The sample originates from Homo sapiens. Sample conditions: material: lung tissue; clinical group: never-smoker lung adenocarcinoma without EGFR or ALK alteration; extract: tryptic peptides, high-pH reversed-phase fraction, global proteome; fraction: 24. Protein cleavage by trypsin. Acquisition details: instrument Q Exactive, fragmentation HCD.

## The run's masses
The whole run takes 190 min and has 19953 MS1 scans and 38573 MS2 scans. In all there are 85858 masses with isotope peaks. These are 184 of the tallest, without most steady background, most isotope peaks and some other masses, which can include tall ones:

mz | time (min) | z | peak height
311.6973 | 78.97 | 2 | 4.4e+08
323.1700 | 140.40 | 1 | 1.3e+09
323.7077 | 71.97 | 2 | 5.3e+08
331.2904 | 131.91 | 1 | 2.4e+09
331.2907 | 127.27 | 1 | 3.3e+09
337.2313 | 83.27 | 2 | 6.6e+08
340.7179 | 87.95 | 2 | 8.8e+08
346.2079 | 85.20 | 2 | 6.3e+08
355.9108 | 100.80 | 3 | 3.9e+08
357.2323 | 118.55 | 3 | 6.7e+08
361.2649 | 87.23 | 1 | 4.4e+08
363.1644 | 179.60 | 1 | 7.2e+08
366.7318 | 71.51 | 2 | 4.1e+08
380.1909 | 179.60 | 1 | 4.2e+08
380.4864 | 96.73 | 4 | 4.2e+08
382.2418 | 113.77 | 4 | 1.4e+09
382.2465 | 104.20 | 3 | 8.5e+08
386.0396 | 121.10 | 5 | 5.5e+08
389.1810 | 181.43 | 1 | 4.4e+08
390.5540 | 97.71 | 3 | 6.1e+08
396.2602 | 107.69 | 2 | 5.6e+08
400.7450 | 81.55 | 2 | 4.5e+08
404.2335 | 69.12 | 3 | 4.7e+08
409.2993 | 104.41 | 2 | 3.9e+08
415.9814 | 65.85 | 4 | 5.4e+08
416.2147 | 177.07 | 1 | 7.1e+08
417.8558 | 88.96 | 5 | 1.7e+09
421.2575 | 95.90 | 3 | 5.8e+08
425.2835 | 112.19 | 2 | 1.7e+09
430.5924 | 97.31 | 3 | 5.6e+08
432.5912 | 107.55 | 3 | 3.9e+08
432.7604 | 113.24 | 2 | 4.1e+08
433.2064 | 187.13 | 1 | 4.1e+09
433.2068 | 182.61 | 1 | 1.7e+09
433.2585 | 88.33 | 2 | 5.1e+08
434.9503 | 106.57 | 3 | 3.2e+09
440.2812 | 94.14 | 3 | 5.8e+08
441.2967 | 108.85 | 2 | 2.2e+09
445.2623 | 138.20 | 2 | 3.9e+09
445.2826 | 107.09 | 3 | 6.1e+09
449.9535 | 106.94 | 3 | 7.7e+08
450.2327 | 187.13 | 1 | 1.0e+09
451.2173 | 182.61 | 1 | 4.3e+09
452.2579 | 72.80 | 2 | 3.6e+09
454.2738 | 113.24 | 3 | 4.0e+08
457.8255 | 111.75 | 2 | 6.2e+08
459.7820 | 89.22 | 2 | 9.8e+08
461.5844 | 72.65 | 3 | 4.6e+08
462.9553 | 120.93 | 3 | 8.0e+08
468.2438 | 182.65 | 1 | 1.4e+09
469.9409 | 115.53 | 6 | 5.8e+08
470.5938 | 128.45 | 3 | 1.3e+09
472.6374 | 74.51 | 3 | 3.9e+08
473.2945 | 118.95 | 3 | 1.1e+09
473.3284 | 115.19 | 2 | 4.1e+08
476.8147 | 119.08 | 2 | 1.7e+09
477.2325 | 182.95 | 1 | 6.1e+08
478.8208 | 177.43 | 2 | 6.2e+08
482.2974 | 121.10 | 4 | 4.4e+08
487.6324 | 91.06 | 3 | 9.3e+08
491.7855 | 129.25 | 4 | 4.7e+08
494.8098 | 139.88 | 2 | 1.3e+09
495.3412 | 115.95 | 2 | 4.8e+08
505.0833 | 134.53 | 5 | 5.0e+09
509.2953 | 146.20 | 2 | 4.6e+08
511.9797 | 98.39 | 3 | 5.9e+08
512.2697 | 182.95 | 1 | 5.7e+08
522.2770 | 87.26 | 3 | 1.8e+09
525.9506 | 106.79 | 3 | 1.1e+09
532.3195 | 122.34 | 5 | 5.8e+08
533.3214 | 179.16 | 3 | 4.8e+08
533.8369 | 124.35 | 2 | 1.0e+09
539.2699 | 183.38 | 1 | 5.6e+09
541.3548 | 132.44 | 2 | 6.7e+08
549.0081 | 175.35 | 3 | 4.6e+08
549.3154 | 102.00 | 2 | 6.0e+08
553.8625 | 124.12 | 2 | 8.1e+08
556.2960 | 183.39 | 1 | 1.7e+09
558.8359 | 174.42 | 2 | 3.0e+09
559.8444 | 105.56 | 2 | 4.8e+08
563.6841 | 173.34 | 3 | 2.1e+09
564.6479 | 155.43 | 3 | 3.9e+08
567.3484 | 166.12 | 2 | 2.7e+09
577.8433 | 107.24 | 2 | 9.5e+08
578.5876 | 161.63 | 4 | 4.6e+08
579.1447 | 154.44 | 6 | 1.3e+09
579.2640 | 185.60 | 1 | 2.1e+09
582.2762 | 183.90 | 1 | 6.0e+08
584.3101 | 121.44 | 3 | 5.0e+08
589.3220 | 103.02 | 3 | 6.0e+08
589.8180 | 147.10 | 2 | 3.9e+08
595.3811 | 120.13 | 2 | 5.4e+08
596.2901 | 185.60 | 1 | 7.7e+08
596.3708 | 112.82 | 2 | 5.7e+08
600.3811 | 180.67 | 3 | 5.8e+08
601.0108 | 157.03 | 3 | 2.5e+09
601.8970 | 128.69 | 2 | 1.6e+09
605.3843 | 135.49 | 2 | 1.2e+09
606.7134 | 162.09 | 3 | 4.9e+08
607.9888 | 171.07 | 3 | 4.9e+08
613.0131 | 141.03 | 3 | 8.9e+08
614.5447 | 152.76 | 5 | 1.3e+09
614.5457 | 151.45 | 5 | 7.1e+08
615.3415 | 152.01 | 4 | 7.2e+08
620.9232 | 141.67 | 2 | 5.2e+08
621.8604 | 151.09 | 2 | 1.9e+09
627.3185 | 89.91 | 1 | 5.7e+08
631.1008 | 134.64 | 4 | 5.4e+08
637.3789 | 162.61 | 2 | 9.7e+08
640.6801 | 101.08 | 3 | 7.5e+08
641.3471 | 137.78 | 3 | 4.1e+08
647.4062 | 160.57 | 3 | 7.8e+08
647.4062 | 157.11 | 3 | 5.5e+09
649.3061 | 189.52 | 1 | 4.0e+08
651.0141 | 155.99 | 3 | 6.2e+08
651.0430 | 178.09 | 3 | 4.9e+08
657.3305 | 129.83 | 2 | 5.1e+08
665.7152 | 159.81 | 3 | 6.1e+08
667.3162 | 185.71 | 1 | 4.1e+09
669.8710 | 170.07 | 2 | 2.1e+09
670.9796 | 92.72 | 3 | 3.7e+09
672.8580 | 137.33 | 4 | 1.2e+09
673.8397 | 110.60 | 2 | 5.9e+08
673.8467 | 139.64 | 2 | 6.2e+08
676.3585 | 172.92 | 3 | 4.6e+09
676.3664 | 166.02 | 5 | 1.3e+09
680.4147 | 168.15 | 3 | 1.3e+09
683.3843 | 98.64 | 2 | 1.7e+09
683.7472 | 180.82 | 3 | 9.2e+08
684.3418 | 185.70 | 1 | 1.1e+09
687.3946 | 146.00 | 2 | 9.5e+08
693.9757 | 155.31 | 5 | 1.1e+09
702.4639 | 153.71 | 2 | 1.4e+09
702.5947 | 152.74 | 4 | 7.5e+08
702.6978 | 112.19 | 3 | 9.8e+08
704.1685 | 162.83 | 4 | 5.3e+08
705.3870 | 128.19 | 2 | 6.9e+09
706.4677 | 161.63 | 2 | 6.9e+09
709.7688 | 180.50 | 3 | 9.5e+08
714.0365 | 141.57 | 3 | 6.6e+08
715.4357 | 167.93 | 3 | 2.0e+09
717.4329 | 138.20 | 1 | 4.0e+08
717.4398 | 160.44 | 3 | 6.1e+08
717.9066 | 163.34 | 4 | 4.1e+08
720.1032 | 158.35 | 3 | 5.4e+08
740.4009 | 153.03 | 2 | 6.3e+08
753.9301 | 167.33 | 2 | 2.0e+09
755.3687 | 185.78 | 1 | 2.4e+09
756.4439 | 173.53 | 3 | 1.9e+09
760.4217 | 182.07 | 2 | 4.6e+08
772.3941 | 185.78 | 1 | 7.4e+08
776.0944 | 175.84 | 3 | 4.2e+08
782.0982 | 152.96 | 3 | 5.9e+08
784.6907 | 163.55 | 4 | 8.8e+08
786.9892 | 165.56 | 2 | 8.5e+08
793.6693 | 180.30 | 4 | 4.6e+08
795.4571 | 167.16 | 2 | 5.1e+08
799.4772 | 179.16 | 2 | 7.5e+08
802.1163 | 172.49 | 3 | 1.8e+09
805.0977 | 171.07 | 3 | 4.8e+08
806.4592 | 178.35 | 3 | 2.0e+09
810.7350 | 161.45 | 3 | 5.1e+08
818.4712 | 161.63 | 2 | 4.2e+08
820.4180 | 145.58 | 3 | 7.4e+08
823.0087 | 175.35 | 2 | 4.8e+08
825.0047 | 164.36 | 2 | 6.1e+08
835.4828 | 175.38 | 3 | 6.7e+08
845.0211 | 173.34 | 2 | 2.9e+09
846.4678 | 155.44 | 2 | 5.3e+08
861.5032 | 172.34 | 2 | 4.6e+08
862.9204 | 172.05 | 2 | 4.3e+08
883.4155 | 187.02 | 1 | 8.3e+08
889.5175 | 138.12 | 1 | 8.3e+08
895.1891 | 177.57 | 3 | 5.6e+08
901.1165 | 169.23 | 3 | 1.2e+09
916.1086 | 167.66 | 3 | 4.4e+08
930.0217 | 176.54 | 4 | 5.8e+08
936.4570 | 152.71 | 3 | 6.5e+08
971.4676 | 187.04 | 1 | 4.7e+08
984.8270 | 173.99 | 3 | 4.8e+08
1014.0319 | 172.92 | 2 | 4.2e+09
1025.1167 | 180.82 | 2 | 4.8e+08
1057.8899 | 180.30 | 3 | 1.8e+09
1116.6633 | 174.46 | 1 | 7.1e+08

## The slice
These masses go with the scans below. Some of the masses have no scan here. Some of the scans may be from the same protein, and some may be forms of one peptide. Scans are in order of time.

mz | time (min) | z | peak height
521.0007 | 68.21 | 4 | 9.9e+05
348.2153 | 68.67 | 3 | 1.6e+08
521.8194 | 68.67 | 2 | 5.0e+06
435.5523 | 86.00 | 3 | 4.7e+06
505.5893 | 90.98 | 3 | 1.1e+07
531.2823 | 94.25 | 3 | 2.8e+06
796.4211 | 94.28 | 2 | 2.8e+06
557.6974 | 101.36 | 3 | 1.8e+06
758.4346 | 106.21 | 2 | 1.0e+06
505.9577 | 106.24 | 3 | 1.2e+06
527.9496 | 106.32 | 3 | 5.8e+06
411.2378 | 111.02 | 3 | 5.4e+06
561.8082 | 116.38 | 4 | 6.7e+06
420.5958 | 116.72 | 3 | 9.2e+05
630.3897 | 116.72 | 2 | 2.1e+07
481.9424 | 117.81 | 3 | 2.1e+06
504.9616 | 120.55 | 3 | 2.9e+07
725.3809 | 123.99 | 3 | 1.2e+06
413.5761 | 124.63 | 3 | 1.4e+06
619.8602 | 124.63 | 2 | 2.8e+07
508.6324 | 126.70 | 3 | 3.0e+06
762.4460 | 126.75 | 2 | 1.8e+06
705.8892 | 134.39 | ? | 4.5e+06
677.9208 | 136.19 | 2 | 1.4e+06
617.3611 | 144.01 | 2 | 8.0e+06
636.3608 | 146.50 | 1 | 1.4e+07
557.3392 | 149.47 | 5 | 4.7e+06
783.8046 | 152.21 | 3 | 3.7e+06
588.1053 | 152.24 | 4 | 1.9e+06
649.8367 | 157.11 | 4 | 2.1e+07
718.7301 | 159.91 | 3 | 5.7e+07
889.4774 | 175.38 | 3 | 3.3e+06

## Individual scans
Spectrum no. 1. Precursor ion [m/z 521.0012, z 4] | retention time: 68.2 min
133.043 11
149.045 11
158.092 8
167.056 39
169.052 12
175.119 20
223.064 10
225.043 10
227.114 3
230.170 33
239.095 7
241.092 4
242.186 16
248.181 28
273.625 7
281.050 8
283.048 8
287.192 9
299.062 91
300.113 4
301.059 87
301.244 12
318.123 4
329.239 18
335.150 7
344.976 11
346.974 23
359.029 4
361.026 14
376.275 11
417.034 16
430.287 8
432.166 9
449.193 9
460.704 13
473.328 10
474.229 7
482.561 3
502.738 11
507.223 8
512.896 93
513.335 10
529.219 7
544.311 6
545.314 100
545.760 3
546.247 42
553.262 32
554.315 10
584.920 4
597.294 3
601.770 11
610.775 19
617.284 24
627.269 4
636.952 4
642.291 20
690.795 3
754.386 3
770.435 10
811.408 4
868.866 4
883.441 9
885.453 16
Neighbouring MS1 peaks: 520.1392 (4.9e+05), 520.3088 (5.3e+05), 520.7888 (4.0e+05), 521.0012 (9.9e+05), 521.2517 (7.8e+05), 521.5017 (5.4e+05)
Likeliest peptide: [TMT6plex]-VTDC[Carbamidomethyl]RDTGSSRAPNC[Carbamidomethyl]R
Assignment confidence: very strong
From: Ribonuclease 4 (RNASE4, P34096)
Annotation: 133.043 imm C(cam) | 158.092 y1-NH3 | 175.119 y1 | 230.170 cleaved tag | 273.625 y4^2 | 301.244 a1 | 318.123 y2-NH3 | 329.239 b1 | 335.150 y2 | 430.287 b2 | 432.166 y3-NH3 | 449.193 y3 | 474.229 y8^2 | 502.738 y9^2 | 512.896 y13^3 | 529.219 y4-NH3 | 545.314 b3 | 546.247 y4 | 553.262 y10^2 | 584.920 y15^3 | 601.770 y11-H2O^2 | 610.775 y11^2 | 617.284 y5

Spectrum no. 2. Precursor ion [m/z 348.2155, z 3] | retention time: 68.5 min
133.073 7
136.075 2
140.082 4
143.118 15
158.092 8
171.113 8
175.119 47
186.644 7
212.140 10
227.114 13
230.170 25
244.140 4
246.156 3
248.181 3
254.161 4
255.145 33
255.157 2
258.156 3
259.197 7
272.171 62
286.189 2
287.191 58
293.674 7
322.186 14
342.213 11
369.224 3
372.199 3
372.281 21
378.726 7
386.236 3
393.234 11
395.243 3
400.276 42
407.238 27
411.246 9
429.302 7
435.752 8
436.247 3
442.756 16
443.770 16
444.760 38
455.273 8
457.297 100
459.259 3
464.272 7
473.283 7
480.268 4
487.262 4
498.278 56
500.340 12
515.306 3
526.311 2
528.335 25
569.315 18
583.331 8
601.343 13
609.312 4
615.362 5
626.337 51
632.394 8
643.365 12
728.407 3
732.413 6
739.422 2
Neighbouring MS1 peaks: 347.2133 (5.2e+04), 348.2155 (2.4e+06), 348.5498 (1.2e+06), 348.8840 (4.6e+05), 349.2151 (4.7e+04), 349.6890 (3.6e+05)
Likeliest peptide: [TMT6plex]-GLGASRPR
Assignment confidence: very strong
From: Keratin, type II cytoskeletal 7 (KRT7, P08729) (or a close relative)
Annotation: 143.118 int(LG-CO) | 158.092 y1-NH3 | 171.113 int(LG) | 175.119 y1 | 230.170 cleaved tag | 244.140 int(SR) | 254.161 y2-H2O | 255.145 y2-NH3 | 258.156 y4^2 | 259.197 a1 | 272.171 y2 | 287.191 b1 | 293.674 y5^2 | 322.186 y6^2 | 342.213 precursor-H2O^3 | 372.199 int(GASR) | 372.281 a2 | 378.726 y7^2 | 386.236 b6^2 | 400.276 b2 | 411.246 y3-NH3 | 429.302 a3 | 457.297 b3 | 498.278 y4-NH3 | 500.340 a4 | 515.306 y4 | 528.335 b4 | 569.315 y5-NH3 | 615.362 b5 | 626.337 y6-NH3 | 643.365 y6 | 739.422 y7-NH3

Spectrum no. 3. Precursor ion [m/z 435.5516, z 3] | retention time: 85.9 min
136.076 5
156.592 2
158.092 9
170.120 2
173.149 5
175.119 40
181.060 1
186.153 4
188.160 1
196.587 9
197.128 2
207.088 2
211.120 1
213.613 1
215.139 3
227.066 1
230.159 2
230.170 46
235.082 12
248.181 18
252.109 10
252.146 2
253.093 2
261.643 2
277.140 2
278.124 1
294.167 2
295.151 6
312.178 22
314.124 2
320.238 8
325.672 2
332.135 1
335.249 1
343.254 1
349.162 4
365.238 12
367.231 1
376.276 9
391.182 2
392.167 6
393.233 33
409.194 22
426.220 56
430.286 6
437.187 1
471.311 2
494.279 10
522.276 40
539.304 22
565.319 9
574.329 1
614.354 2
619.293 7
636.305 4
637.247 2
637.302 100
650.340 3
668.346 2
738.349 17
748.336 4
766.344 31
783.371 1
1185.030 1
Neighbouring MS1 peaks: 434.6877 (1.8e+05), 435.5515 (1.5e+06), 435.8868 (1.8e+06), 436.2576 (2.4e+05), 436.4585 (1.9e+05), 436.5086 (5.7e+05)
Likeliest peptide: [TMT6plex]-YEDEINHR
Assignment confidence: very strong
From: Keratin, type II cytoskeletal 7 (KRT7, P08729) (or a close relative)
Annotation: 136.076 imm Y | 156.592 y2^2 | 158.092 y1-NH3 | 175.119 y1 | 213.613 y3^2 | 230.170 cleaved tag | 252.109 int(NH) | 261.643 y4-NH3^2 | 294.167 y2-H2O | 295.151 y2-NH3 | 312.178 y2 | 325.672 y5-H2O^2 | 365.238 a1 | 393.233 b1 | 409.194 y3-NH3 | 426.220 y3 | 494.279 a2 | 522.276 b2 | 539.304 y4 | 619.293 b3-H2O | 637.302 b3 | 650.340 y5-H2O | 668.346 y5 | 738.349 a4 | 748.336 b4-H2O | 766.344 b4 | 783.371 y6

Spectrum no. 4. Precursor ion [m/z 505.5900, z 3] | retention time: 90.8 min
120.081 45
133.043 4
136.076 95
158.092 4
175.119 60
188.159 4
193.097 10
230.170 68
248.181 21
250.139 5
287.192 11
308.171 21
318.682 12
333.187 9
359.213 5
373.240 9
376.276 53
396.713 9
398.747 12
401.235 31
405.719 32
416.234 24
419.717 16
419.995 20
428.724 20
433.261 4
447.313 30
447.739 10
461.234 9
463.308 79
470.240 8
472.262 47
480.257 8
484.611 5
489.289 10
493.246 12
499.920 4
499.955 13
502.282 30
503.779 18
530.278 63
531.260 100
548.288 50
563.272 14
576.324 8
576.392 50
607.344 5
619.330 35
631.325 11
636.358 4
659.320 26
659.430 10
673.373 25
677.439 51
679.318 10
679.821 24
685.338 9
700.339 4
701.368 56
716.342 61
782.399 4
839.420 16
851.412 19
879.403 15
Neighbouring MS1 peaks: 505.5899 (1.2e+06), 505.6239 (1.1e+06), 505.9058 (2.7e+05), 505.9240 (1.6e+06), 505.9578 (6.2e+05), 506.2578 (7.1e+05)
Likeliest peptide: [TMT6plex]-GNEEGYFGTRR
Assignment confidence: very strong
From: Fibulin-2 (FBLN2, P98095)
Annotation: 120.081 imm F | 136.076 imm Y | 158.092 y1-NH3 | 175.119 y1 | 230.170 cleaved tag | 287.192 b1 | 318.682 y5^2 | 373.240 a2 | 401.235 b2 | 419.717 y7-H2O^2 | 428.724 y7^2 | 472.262 y4-NH3 | 489.289 y4 | 493.246 y8^2 | 502.282 a3 | 530.278 b3 | 619.330 y5-NH3 | 631.325 a4 | 636.358 y5 | 659.320 b4 | 716.342 b5 | 782.399 y6-NH3 | 839.420 y7-NH3 | 851.412 a6 | 879.403 b6

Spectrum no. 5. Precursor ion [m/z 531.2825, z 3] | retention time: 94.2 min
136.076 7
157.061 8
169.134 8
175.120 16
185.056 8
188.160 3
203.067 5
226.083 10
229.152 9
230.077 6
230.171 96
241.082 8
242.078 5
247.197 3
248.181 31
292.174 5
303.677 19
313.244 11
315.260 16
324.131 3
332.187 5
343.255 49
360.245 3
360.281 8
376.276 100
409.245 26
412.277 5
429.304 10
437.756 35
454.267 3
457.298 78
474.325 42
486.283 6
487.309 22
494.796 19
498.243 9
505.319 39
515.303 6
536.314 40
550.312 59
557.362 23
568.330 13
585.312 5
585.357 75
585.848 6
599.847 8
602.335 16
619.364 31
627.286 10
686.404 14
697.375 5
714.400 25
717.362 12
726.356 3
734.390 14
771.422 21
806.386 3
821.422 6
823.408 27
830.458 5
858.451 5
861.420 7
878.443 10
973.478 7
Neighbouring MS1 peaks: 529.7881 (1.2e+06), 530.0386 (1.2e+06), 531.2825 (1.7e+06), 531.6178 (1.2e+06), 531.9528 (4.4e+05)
Likeliest peptide: [TMT6plex]-LNQEGSDNEK[TMT6plex]
Assignment confidence: very strong
From: Protein Hook homolog 3 (HOOK3, Q86VS8)
Annotation: 185.056 int(SD-H2O) | 203.067 int(SD) | 230.077 int(DN) | 230.171 cleaved tag | 315.260 a1 | 343.255 b1 | 376.276 y1 | 429.304 a2 | 457.298 b2 | 487.309 y2-H2O | 505.319 y2 | 557.362 a3 | 568.330 b3-NH3 | 585.357 b3 | 602.335 y3-NH3 | 619.364 y3 | 686.404 a4 | 697.375 b4-NH3 | 714.400 b4 | 717.362 y4-NH3 | 734.390 y4 | 771.422 b5 | 821.422 y5 | 830.458 a6 | 858.451 b6 | 861.420 y6-NH3 | 878.443 y6 | 973.478 b7

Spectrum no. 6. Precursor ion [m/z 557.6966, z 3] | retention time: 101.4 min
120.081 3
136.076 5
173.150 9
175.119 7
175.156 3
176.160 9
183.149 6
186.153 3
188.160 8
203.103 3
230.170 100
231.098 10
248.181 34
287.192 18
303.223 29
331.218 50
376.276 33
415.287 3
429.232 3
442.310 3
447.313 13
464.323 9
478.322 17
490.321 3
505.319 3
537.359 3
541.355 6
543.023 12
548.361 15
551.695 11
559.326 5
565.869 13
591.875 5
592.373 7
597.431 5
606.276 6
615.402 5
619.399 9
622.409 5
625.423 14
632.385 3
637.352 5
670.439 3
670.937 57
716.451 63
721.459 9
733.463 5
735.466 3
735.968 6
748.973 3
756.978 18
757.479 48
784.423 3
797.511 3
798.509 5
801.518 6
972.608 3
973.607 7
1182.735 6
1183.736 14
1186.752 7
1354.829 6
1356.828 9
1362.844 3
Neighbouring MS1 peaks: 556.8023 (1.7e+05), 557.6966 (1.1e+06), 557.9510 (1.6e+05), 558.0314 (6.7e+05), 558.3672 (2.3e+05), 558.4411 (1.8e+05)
Likeliest peptide: [TMT6plex]-TPIGK[TMT6plex]PATAK[TMT6plex]
Assignment confidence: very strong
From: Dihydroxyacetone phosphate acyltransferase (GNPAT, O15228)
Annotation: 230.170 cleaved tag | 303.223 a1 | 331.218 b1 | 376.276 y1 | 415.287 int(GK[TMT6plex]) | 447.313 y2 | 478.322 b5^2 | 537.359 y6^2 | 541.355 b3 | 548.361 y3 | 551.695 precursor-H2O^3 | 565.869 y7^2 | 619.399 y4 | 622.409 y8^2 | 625.423 int(PIGK[TMT6plex]) | 670.937 y9^2 | 716.451 y5

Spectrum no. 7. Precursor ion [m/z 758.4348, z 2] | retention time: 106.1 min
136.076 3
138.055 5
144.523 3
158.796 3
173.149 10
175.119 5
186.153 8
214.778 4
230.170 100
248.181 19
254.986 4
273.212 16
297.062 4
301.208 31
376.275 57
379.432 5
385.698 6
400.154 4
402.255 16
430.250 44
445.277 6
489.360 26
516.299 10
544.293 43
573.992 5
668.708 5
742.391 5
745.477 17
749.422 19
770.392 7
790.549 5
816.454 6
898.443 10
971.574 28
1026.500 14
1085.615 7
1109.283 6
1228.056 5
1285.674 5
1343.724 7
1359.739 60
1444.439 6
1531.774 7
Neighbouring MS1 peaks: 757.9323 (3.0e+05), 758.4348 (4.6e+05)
Likeliest peptide: [TMT6plex]-AENPEQQLK[TMT6plex] at M+1
Assignment confidence: very strong
From: Involucrin (IVL, P07476)
Annotation: 230.170 cleaved tag | 273.212 a1 | 301.208 b1 | 376.275 y1 | 402.255 a2 | 430.250 b2 | 489.360 y2 | 516.299 a3 | 544.293 b3 | 742.391 a5 | 745.477 y4 | 749.422 precursor-NH3^2 | 770.392 b5 | 898.443 b6 | 971.574 y6 | 1026.500 b7 | 1085.615 y7

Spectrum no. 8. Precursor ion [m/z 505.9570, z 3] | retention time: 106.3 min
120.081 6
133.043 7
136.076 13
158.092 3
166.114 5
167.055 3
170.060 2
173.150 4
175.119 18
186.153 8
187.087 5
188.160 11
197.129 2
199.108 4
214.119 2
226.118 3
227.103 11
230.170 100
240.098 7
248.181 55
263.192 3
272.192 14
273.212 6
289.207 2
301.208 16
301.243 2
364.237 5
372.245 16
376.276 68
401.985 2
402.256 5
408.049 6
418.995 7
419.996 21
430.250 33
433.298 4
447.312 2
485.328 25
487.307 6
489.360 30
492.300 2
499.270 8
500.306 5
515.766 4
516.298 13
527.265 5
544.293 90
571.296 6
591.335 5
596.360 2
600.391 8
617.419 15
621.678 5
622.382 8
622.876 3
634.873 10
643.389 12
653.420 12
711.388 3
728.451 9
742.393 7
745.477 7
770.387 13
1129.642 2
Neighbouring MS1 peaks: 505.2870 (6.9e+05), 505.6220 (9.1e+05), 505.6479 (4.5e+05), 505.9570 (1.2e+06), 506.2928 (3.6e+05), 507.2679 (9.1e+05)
Likeliest peptide: [TMT6plex]-AENPEQQLK[TMT6plex] at M+1
Assignment confidence: very strong
From: Involucrin (IVL, P07476)
Annotation: 230.170 cleaved tag | 273.212 a1 | 301.208 b1 | 376.276 y1 | 402.256 a2 | 430.250 b2 | 489.360 y2 | 516.298 a3 | 527.265 b3-NH3 | 544.293 b3 | 600.391 y3-NH3 | 617.419 y3 | 728.451 y4-NH3 | 742.393 a5 | 745.477 y4 | 770.387 b5

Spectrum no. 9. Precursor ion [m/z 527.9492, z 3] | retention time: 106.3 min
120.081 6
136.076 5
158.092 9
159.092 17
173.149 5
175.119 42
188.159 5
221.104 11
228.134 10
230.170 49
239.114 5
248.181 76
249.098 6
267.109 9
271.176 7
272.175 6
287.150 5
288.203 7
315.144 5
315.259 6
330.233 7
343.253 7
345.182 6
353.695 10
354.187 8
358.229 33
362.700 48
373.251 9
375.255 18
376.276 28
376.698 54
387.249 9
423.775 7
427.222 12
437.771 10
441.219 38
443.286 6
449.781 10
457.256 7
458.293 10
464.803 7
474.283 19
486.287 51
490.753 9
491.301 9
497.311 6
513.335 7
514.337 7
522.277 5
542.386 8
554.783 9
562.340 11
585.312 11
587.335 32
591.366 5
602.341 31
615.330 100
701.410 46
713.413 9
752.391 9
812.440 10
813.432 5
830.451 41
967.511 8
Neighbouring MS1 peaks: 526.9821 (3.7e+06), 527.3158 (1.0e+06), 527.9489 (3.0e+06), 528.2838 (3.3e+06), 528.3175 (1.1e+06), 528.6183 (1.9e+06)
Likeliest peptide: [TMT6plex]-QQEHEVQWLR
Assignment confidence: very strong
From: TNF receptor-associated factor 2 (TRAF2, Q12933)
Annotation: 158.092 y1-NH3 | 159.092 imm W | 175.119 y1 | 228.134 int(VQ) | 230.170 cleaved tag | 239.114 int(EH-CO) | 249.098 int(EH-H2O) | 267.109 int(EH) | 271.176 y2-NH3 | 287.150 int(QW-CO) | 288.203 y2 | 315.144 int(QW) | 330.233 a1 | 358.229 b1 | 376.698 b4^2 | 441.219 b5^2 | 457.256 y3-NH3 | 458.293 a2 | 474.283 y3 | 486.287 b2 | 490.753 b6^2 | 522.277 precursor-NH3^3 | 554.783 b7^2 | 585.312 y4-NH3 | 587.335 a3 | 602.341 y4 | 615.330 b3 | 701.410 y5 | 752.391 b4 | 812.440 y6-H2O | 813.432 y6-NH3 | 830.451 y6 | 967.511 y7

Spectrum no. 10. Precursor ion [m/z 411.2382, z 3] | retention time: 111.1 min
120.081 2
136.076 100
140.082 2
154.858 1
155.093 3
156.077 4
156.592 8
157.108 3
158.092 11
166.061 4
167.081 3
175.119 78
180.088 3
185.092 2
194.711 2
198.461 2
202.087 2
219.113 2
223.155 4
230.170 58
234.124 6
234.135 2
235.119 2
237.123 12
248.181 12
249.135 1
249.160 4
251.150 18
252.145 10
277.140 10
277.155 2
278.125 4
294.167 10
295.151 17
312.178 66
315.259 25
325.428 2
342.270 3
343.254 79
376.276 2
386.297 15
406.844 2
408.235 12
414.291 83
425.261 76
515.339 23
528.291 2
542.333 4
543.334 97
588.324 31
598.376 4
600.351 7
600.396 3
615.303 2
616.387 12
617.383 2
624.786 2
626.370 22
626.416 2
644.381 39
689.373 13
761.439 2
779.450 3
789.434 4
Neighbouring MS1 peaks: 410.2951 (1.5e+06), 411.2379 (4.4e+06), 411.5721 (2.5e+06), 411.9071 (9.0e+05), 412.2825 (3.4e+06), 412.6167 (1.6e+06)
Likeliest peptide: [TMT6plex]-LAETYLHR
Assignment confidence: very strong
From: Probable ATP-dependent RNA helicase DDX6 (DDX6, P26196)
Annotation: 136.076 imm Y | 156.592 y2^2 | 157.108 y1-H2O | 158.092 y1-NH3 | 175.119 y1 | 223.155 int(LH-CO) | 230.170 cleaved tag | 249.160 int(YL-CO) | 251.150 int(LH) | 277.155 int(YL) | 294.167 y2-H2O | 295.151 y2-NH3 | 312.178 y2 | 315.259 a1 | 343.254 b1 | 386.297 a2 | 408.235 y3-NH3 | 414.291 b2 | 425.261 y3 | 515.339 a3 | 543.334 b3 | 588.324 y4 | 616.387 a4 | 626.370 b4-H2O | 644.381 b4 | 689.373 y5 | 789.434 b5-H2O

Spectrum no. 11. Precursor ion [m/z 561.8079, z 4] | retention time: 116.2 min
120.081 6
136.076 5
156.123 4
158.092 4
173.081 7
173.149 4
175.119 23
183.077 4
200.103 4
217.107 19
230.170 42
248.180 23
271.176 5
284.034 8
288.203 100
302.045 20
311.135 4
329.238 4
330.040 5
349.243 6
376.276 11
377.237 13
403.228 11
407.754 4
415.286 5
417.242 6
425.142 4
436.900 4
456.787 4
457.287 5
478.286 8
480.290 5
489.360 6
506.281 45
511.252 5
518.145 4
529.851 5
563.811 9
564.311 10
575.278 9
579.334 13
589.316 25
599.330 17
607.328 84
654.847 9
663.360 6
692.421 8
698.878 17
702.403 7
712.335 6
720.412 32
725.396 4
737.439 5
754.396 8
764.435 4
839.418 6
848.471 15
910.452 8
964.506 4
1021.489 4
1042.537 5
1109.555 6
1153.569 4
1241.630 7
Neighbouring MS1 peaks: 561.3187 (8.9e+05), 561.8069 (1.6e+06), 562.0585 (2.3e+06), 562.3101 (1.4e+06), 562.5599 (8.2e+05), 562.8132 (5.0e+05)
Likeliest peptide: [TMT6plex]-FETLQAQAGK[TMT6plex]HGDDLR
Assignment confidence: very strong
From: Keratin, type II cytoskeletal 7 (KRT7, P08729) (or a close relative)
Annotation: 120.081 imm F | 158.092 y1-NH3 | 175.119 y1 | 200.103 int(QA) | 230.170 cleaved tag | 271.176 y2-NH3 | 288.203 y2 | 349.243 a1 | 377.237 b1 | 403.228 y3 | 415.286 int(GK[TMT6plex]) | 425.142 int(HGDD) | 478.286 a2 | 506.281 b2 | 563.811 y8^2 | 564.311 y8^2 13C | 575.278 y5 | 579.334 a3 | 589.316 b3-H2O | 599.330 y9^2 | 607.328 b3 | 654.847 y10-NH3^2 | 663.360 y10^2 | 692.421 a4 | 698.878 y11^2 | 702.403 b4-H2O | 712.335 y6 | 720.412 b4 | 754.396 y12-NH3^2 | 848.471 b5

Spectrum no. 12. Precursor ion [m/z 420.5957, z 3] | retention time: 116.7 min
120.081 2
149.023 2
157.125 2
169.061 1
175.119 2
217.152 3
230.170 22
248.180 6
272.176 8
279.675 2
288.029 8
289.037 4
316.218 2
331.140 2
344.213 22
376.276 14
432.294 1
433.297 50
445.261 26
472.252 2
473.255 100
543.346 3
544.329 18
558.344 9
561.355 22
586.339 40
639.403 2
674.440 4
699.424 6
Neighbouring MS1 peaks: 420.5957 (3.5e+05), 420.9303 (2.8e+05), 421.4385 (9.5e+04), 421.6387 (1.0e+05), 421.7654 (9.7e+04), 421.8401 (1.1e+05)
Likeliest peptide: [TMT6plex]-NEILQGK[TMT6plex]
Assignment confidence: very strong
From: Nuclear mitotic apparatus protein 1 (NUMA1, Q14980)
Annotation: 217.152 y2^2 | 230.170 cleaved tag | 316.218 a1 | 344.213 b1 | 376.276 y1 | 433.297 y2 | 445.261 a2 | 473.255 b2 | 543.346 y3-H2O | 544.329 y3-NH3 | 558.344 a3 | 561.355 y3 | 586.339 b3 | 674.440 y4 | 699.424 b4

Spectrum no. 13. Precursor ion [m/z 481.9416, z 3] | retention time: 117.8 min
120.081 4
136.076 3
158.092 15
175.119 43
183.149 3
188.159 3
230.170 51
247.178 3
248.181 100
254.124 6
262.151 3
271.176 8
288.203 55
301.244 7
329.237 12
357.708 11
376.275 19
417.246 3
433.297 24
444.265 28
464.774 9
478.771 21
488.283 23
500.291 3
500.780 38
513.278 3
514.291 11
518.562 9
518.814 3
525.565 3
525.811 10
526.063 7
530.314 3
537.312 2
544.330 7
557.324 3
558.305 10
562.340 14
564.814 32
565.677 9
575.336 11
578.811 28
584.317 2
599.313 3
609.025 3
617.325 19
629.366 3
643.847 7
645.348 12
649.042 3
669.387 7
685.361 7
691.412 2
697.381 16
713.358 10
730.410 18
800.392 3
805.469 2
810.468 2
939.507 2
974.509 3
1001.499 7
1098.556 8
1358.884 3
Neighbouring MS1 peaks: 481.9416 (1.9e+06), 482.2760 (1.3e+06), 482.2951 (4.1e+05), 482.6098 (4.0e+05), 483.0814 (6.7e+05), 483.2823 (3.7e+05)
Likeliest peptide: [TMT6plex]-VDGGRLEAELR
Assignment confidence: very strong
From: Keratin, type II cytoskeletal 7 (KRT7, P08729) (or a close relative)
Annotation: 158.092 y1-NH3 | 175.119 y1 | 230.170 cleaved tag | 271.176 y2-NH3 | 288.203 y2 | 301.244 a1 | 329.237 b1 | 357.708 b5^2 | 417.246 y3 | 444.265 b2 | 478.771 b7^2 | 488.283 y4 | 500.780 y9^2 | 514.291 b8^2 | 530.314 a4 | 558.305 b4 | 578.811 b9^2 | 599.313 y5-H2O | 617.325 y5 | 697.381 b5-NH3 | 730.410 y6 | 810.468 b6-NH3 | 939.507 b7-NH3 | 1098.556 y10-NH3

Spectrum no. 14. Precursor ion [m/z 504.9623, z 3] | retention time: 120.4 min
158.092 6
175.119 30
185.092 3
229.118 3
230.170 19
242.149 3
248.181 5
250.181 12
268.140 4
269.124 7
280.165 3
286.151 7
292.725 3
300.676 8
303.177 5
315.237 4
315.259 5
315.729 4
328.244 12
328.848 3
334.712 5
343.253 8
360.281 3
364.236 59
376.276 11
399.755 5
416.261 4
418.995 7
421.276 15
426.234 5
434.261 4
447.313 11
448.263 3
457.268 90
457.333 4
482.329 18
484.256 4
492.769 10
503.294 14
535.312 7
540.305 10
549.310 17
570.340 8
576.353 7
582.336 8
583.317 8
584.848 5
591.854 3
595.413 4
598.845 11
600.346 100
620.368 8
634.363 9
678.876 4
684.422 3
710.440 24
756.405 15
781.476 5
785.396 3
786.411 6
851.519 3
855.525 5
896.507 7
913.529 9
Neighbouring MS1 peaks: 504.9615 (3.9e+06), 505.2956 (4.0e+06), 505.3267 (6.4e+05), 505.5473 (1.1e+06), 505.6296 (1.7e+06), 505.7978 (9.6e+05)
Likeliest peptide: [TMT6plex]-LRLDADPSLQR
Assignment confidence: very strong
From: Keratin, type II cytoskeletal 7 (KRT7, P08729) (or a close relative)
Annotation: 158.092 y1-NH3 | 175.119 y1 | 185.092 int(PS) | 229.118 int(LD) | 230.170 cleaved tag | 242.149 int(LQ) | 250.181 b2^2 | 286.151 y2-NH3 | 300.676 y5^2 | 303.177 y2 | 315.259 a1 | 343.253 b1 | 364.236 b4^2 | 399.755 b5^2 | 416.261 y3 | 426.234 int(PSLQ) | 448.263 b6-H2O^2 | 457.268 b6^2 | 482.329 b2-NH3 | 503.294 y4 | 540.305 b8-H2O^2 | 549.310 b8^2 | 582.336 y5-H2O | 583.317 y5-NH3 | 595.413 b3-NH3 | 600.346 y5 | 710.440 b4-NH3 | 781.476 b5-NH3 | 786.411 y7 | 896.507 b6-NH3 | 913.529 b6

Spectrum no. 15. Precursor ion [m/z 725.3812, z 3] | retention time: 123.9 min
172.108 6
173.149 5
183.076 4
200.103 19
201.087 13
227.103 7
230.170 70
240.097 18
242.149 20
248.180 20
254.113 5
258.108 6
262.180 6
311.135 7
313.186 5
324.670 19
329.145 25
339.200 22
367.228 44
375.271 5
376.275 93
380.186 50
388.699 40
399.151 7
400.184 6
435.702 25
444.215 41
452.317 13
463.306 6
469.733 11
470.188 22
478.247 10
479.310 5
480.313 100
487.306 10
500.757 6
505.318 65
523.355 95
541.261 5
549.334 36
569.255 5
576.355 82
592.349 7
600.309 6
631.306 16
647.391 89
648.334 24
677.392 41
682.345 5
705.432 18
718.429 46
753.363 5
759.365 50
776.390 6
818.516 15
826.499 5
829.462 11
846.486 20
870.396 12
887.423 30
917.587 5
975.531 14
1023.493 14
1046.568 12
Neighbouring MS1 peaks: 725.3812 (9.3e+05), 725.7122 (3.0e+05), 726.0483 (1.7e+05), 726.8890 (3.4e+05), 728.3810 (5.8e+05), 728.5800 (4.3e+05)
Likeliest peptide: [TMT6plex]-HLC[Trioxidation]QQLQAEQAAAEK[TMT6plex]
Assignment confidence: strong
From: Nuclear mitotic apparatus protein 1 (NUMA1, Q14980)
Annotation: 172.108 int(QA-CO) | 183.076 int(AE-H2O) | 200.103 int(QA) | 201.087 int(AE) | 230.170 cleaved tag | 240.097 int(EQ-H2O) | 242.149 int(QL) | 258.108 int(EQ) | 311.135 int(QAE-H2O) | 313.186 int(LQA) | 329.145 int(QAE) | 367.228 b1 | 376.275 y1 | 380.186 b4^2 | 400.184 int(AEQA) | 435.702 b5-NH3^2 | 444.215 b5^2 | 452.317 a2 | 480.313 b2 | 487.306 y2-H2O | 500.757 b6^2 | 505.318 y2 | 576.355 y3 | 600.309 b8^2 | 631.306 b3 | 647.391 y4 | 718.429 y5 | 759.365 b4 | 829.462 y6-NH3 | 846.486 y6 | 870.396 b5-NH3 | 887.423 b5 | 975.531 y7 | 1046.568 y8

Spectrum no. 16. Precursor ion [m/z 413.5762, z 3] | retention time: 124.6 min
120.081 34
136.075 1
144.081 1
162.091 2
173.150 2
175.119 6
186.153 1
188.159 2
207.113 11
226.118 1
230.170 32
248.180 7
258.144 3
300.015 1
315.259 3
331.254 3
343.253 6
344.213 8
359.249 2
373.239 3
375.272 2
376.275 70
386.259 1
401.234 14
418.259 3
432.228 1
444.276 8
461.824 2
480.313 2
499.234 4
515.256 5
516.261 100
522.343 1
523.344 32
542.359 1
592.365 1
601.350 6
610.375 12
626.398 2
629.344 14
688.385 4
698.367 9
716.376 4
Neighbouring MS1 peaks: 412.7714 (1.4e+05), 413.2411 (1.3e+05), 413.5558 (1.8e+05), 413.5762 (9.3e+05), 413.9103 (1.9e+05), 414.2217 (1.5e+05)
Likeliest peptide: [TMT6plex]-NGDLSFK[TMT6plex]
Assignment confidence: very strong
From: Nuclear mitotic apparatus protein 1 (NUMA1, Q14980) (or a close relative)
Annotation: 120.081 imm F | 230.170 cleaved tag | 344.213 b1 | 359.249 y1-NH3 | 373.239 a2 | 376.275 y1 | 401.234 b2 | 499.234 b3-NH3 | 516.261 b3 | 523.344 y2 | 592.365 y3-H2O | 601.350 a4 | 610.375 y3 | 629.344 b4 | 688.385 a5 | 698.367 b5-H2O | 716.376 b5

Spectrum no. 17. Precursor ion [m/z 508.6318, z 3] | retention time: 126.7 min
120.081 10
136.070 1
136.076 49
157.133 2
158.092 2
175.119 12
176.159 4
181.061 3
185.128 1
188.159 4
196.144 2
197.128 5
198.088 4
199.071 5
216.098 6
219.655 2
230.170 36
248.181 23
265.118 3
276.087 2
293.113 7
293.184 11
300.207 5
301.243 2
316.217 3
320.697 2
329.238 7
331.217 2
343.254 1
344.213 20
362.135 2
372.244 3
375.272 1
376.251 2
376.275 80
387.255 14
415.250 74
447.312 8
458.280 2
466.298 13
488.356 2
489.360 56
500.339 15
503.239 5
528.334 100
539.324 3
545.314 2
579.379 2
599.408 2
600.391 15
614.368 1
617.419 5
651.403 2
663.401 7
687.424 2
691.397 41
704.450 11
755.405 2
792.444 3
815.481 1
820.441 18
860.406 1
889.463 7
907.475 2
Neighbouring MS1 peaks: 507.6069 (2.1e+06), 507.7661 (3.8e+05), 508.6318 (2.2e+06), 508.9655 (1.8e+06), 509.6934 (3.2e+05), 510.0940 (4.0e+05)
Likeliest peptide: [TMT6plex]-NALYESQLK[TMT6plex]
Assignment confidence: very strong
From: Transmembrane protein 181 (TMEM181, Q9P2C4)
Annotation: 136.076 imm Y | 157.133 int(AL-CO) | 185.128 int(AL) | 198.088 int(SQ-H2O) | 216.098 int(SQ) | 230.170 cleaved tag | 265.118 int(YE-CO) | 293.113 int(YE) | 316.217 a1 | 344.213 b1 | 376.275 y1 | 387.255 a2 | 415.250 b2 | 489.360 y2 | 500.339 a3 | 528.334 b3 | 599.408 y3-H2O | 600.391 y3-NH3 | 617.419 y3 | 663.401 a4 | 687.424 y4-NH3 | 691.397 b4 | 704.450 y4 | 792.444 a5 | 815.481 y5-H2O | 820.441 b5 | 889.463 b6-H2O | 907.475 b6

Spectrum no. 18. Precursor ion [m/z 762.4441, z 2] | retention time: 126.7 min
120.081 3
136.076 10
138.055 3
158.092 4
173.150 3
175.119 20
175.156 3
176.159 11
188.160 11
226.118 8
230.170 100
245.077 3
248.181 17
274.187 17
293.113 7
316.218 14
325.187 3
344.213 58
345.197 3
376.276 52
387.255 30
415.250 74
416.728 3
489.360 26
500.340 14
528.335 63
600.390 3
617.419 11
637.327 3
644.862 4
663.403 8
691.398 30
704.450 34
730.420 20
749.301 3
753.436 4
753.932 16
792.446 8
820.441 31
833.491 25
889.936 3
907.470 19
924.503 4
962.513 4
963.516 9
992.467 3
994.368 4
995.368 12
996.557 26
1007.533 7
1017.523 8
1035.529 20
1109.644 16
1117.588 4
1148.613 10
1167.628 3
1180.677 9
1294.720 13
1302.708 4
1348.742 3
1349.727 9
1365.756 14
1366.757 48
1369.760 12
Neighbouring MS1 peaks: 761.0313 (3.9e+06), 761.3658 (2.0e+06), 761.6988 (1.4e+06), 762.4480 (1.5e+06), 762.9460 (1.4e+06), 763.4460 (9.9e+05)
Same neutral mass as scan 17, in a different charge state and at about the same time. The peaks in common include that scan's b3, b4, b5, b6, y1, y2, y3 and y4.
Likeliest peptide: [TMT6plex]-NALYESQLK[TMT6plex]
Assignment confidence: very strong
From: Transmembrane protein 181 (TMEM181, Q9P2C4)
Annotation: 136.076 imm Y | 230.170 cleaved tag | 293.113 int(YE) | 316.218 a1 | 344.213 b1 | 376.276 y1 | 387.255 a2 | 415.250 b2 | 489.360 y2 | 500.340 a3 | 528.335 b3 | 600.390 y3-NH3 | 617.419 y3 | 663.403 a4 | 691.398 b4 | 704.450 y4 | 753.436 precursor-H2O^2 | 753.932 precursor-NH3^2 | 792.446 a5 | 820.441 b5 | 833.491 y5 | 907.470 b6 | 996.557 y6 | 1007.533 a7 | 1017.523 b7-H2O | 1035.529 b7 | 1109.644 y7 | 1148.613 b8 | 1180.677 y8

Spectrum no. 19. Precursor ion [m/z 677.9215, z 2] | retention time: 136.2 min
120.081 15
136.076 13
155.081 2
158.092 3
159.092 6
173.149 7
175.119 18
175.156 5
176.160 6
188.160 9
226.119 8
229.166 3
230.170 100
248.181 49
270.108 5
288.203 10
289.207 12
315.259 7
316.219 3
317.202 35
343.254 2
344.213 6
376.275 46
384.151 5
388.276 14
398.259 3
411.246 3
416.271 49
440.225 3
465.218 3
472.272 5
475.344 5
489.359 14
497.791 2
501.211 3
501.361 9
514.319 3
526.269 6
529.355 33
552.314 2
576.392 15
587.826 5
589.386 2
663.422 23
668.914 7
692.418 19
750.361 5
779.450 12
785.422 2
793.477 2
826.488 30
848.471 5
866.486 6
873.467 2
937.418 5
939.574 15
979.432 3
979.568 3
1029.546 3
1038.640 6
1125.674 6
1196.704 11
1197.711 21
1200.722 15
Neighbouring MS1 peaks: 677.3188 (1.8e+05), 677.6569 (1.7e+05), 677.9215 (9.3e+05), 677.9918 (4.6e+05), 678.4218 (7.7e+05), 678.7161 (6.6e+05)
Likeliest peptide: [TMT6plex]-SVIYSSLK[TMT6plex]
Assignment confidence: very strong
From: Isoform 2 of Phosphatidate cytidylyltransferase, mitochondrial (TAMM41, Q96BW9-2) (or a close relative)
Annotation: 136.076 imm Y | 230.170 cleaved tag | 289.207 a1 | 317.202 b1 | 376.275 y1 | 388.276 a2 | 398.259 b2-H2O | 416.271 b2 | 489.359 y2 | 501.361 a3 | 529.355 b3 | 576.392 y3 | 663.422 y4 | 668.914 precursor-H2O^2 | 692.418 b4 | 779.450 b5 | 826.488 y5 | 848.471 b6-H2O | 866.486 b6 | 939.574 y6 | 979.568 b7 | 1038.640 y7

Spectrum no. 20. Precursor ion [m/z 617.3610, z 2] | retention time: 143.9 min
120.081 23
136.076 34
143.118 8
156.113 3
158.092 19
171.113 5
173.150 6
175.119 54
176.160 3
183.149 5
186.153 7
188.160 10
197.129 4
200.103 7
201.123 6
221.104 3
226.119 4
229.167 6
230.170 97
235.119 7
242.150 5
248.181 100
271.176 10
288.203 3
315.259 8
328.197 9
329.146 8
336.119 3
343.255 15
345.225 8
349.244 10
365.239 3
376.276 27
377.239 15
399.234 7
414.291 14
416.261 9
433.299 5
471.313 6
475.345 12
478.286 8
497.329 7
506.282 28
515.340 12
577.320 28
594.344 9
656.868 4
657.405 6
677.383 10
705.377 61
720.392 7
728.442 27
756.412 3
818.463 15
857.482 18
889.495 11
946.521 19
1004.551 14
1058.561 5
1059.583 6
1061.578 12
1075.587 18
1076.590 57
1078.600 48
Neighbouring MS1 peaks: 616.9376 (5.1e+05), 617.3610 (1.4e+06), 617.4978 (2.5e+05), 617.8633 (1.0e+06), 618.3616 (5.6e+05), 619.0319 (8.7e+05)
Likeliest peptide: [TMT6plex]-FEAQIAGLR
Assignment confidence: very strong
From: Keratin, type II cytoskeletal 7 (KRT7, P08729) (or a close relative)
Annotation: 120.081 imm F | 158.092 y1-NH3 | 175.119 y1 | 230.170 cleaved tag | 242.150 int(IAG) | 271.176 y2-NH3 | 288.203 y2 | 328.197 y3-NH3 | 329.146 int(EAQ) | 345.225 y3 | 349.244 a1 | 377.239 b1 | 399.234 y4-NH3 | 416.261 y4 | 478.286 a2 | 506.282 b2 | 577.320 b3 | 657.405 y6 | 677.383 a4 | 705.377 b4 | 728.442 y7 | 818.463 b5 | 857.482 y8 | 889.495 b6 | 946.521 b7

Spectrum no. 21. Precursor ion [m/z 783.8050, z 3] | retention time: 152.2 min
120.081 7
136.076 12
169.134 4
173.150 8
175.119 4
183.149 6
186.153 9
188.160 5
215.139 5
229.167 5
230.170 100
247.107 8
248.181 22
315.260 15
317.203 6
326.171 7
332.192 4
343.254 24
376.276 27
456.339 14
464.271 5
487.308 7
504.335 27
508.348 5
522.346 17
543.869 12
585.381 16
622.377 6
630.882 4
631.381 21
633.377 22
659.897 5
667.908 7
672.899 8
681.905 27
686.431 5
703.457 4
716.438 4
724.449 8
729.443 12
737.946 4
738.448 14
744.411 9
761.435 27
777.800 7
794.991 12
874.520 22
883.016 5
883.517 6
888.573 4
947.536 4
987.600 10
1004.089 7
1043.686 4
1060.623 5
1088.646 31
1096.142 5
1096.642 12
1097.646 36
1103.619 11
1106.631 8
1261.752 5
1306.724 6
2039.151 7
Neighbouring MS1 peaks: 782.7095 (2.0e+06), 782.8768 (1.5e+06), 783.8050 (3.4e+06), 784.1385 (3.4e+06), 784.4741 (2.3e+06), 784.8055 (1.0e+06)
Likeliest peptide: [TMT6plex]-LLETK[TMT6plex]W[Dioxidation]TLLQEQK[TMT6plex]
Assignment confidence: strong
From: Keratin, type II cytoskeletal 7 (KRT7, P08729) (or a close relative)
Annotation: 215.139 int(TL) | 230.170 cleaved tag | 315.260 a1 | 343.254 b1 | 376.276 y1 | 456.339 b2 | 487.308 y2-NH3 | 504.335 y2 | 522.346 b5^2 | 585.381 b3 | 622.377 b6-H2O^2 | 631.381 b6^2 | 633.377 y3 | 672.899 b7-H2O^2 | 681.905 b7^2 | 686.431 b4 | 729.443 b8-H2O^2 | 738.448 b8^2 | 744.411 y4-NH3 | 761.435 y4 | 777.800 precursor-H2O^3 | 794.991 b9^2 | 874.520 y5 | 883.016 y10^2 | 883.517 y10^2 13C | 947.536 y11^2 | 987.600 y6 | 1004.089 y12^2 | 1043.686 b5 | 1088.646 y7 | 1261.752 b6 | 1306.724 y8

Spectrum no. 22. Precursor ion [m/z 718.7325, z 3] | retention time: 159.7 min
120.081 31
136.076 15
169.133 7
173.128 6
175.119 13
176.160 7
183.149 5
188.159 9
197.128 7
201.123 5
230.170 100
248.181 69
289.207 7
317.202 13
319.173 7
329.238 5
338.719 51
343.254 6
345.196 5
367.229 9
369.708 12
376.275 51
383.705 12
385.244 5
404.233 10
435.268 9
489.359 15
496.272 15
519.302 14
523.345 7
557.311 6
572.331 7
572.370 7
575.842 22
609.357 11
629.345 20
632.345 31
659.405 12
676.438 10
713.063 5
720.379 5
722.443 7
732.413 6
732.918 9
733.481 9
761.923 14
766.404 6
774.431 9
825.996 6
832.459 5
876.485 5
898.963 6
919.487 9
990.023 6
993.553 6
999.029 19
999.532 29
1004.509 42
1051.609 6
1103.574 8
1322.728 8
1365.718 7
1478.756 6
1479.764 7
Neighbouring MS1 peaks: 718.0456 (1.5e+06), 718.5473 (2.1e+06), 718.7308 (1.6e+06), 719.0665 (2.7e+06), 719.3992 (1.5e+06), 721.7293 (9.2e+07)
Likeliest peptide: [TMT6plex]-SSLDSLGDVFLDSGRK[TMT6plex]
Assignment confidence: very strong
From: Nuclear mitotic apparatus protein 1 (NUMA1, Q14980)
Annotation: 120.081 imm F | 230.170 cleaved tag | 289.207 a1 | 317.202 b1 | 338.719 y4^2 | 376.275 y1 | 404.233 b2 | 572.370 y3-NH3 | 575.842 y8^2 | 632.345 b4 | 659.405 y4-NH3 | 713.063 precursor-NH3^3 | 761.923 y12^2 | 774.431 y5-NH3 | 832.459 b6 | 919.487 y15^2 | 1004.509 b8 | 1051.609 y7 | 1103.574 b9 | 1322.728 y10 | 1478.756 b12 | 1479.764 b12 13C

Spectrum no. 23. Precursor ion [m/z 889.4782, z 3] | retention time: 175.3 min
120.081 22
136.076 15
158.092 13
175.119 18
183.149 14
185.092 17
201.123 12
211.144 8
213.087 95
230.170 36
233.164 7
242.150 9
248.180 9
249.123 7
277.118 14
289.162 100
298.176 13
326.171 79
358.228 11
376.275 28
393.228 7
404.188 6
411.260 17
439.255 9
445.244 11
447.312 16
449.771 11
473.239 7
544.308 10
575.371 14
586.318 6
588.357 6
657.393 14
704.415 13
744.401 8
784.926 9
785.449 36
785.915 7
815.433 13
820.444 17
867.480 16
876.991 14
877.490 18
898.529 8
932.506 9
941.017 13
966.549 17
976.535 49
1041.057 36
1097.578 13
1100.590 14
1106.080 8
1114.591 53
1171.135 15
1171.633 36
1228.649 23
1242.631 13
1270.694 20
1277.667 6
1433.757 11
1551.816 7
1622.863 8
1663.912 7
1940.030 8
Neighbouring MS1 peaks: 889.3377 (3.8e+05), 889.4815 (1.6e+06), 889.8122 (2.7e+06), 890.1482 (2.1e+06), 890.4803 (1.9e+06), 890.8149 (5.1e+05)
Likeliest peptide: LPDIFEAQIAGLRGQLEALQVDGGR
Assignment confidence: very strong
From: Keratin, type II cytoskeletal 7 (KRT7, P08729) (or a close relative)
Annotation: 120.081 imm F | 158.092 y1-NH3 | 175.119 y1 | 183.149 a2 | 185.092 int(PD-CO) | 211.144 b2 | 213.087 int(PD) | 242.150 int(QI) | 249.123 int(FE-CO) | 277.118 int(FE) | 289.162 y3 | 298.176 a3 | 326.171 b3 | 404.188 y4 | 411.260 a4 | 439.255 b4 | 473.239 int(PDIF) | 586.318 b5 | 744.401 y7 | 784.926 y15^2 | 815.433 y8 | 820.444 y16^2 | 876.991 y17^2 | 877.490 y17^2 13C | 932.506 y18-NH3^2 | 941.017 y18^2 | 976.535 y19^2 | 1041.057 y20^2 | 1106.080 y21-NH3^2 | 1114.591 y21^2 | 1171.135 y22^2 | 1171.633 y22^2 13C | 1228.649 y23^2 | 1242.631 y12 | 1551.816 y15-NH3 | 1622.863 y16-NH3

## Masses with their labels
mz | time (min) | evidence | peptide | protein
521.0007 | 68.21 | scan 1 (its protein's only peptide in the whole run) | [TMT6plex]-VTDC[Carbamidomethyl]RDTGSSRAPNC[Carbamidomethyl]R | RNASE4 (rests on one peptide)
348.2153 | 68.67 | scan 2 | [TMT6plex]-GLGASRPR | KRT7 (or a close relative)
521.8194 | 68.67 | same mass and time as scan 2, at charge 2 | [TMT6plex]-GLGASRPR | KRT7 (or a close relative)
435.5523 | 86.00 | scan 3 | [TMT6plex]-YEDEINHR | KRT7 (or a close relative)
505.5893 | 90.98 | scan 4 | [TMT6plex]-GNEEGYFGTRR | FBLN2
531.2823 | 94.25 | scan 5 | [TMT6plex]-LNQEGSDNEK[TMT6plex] | HOOK3
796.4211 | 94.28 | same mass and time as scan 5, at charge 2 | [TMT6plex]-LNQEGSDNEK[TMT6plex] | HOOK3
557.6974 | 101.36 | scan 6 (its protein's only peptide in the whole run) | [TMT6plex]-TPIGK[TMT6plex]PATAK[TMT6plex] | GNPAT (rests on one peptide)
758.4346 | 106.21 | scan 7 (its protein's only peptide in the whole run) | [TMT6plex]-AENPEQQLK[TMT6plex] at M+1 | IVL (rests on one peptide)
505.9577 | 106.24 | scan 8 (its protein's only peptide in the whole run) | [TMT6plex]-AENPEQQLK[TMT6plex] at M+1 | IVL (rests on one peptide)
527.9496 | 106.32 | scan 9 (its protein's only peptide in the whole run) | [TMT6plex]-QQEHEVQWLR | TRAF2 (rests on one peptide)
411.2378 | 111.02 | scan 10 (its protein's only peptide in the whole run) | [TMT6plex]-LAETYLHR | DDX6 (rests on one peptide)
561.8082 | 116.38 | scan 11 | [TMT6plex]-FETLQAQAGK[TMT6plex]HGDDLR | KRT7 (or a close relative)
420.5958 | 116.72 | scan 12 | [TMT6plex]-NEILQGK[TMT6plex] | NUMA1
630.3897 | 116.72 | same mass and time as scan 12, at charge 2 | [TMT6plex]-NEILQGK[TMT6plex] | NUMA1
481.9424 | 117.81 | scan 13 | [TMT6plex]-VDGGRLEAELR | KRT7 (or a close relative)
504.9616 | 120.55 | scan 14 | [TMT6plex]-LRLDADPSLQR | KRT7 (or a close relative)
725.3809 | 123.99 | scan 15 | [TMT6plex]-HLC[Trioxidation]QQLQAEQAAAEK[TMT6plex] | NUMA1
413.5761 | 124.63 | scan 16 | [TMT6plex]-NGDLSFK[TMT6plex] | NUMA1 (or a close relative)
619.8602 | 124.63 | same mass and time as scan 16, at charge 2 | [TMT6plex]-NGDLSFK[TMT6plex] | NUMA1 (or a close relative)
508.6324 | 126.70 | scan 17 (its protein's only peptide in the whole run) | [TMT6plex]-NALYESQLK[TMT6plex] | TMEM181 (rests on one peptide)
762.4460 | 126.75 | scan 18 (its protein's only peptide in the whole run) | [TMT6plex]-NALYESQLK[TMT6plex] | TMEM181 (rests on one peptide)
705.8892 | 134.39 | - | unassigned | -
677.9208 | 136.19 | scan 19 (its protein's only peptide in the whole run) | [TMT6plex]-SVIYSSLK[TMT6plex] | TAMM41 (or a close relative) (rests on one peptide)
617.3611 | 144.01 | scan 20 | [TMT6plex]-FEAQIAGLR | KRT7 (or a close relative)
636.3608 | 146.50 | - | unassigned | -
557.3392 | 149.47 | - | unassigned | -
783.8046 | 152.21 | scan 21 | [TMT6plex]-LLETK[TMT6plex]W[Dioxidation]TLLQEQK[TMT6plex] | KRT7 (or a close relative)
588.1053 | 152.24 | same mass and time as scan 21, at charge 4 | [TMT6plex]-LLETK[TMT6plex]W[Dioxidation]TLLQEQK[TMT6plex] | KRT7 (or a close relative)
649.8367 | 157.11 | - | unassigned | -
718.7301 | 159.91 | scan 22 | [TMT6plex]-SSLDSLGDVFLDSGRK[TMT6plex] | NUMA1
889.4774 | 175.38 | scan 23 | LPDIFEAQIAGLRGQLEALQVDGGR | KRT7 (or a close relative)

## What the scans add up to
- Scans 2, 3, 11, 13, 14, 20, 21 and 23: 8 peptides of Keratin, type II cytoskeletal 7 (KRT7, P08729). These scans cover residues 41-48, 76-86, 118-130, 137-167, 180-187 and 287-302 of its 469 residues.
- Scans 12, 15, 16 and 22: 4 peptides of Nuclear mitotic apparatus protein 1 (NUMA1, Q14980). These scans cover residues 320-326, 380-386, 1365-1379 and 1788-1803 of its 2115 residues. 1 of the peptides could also come from a close relative.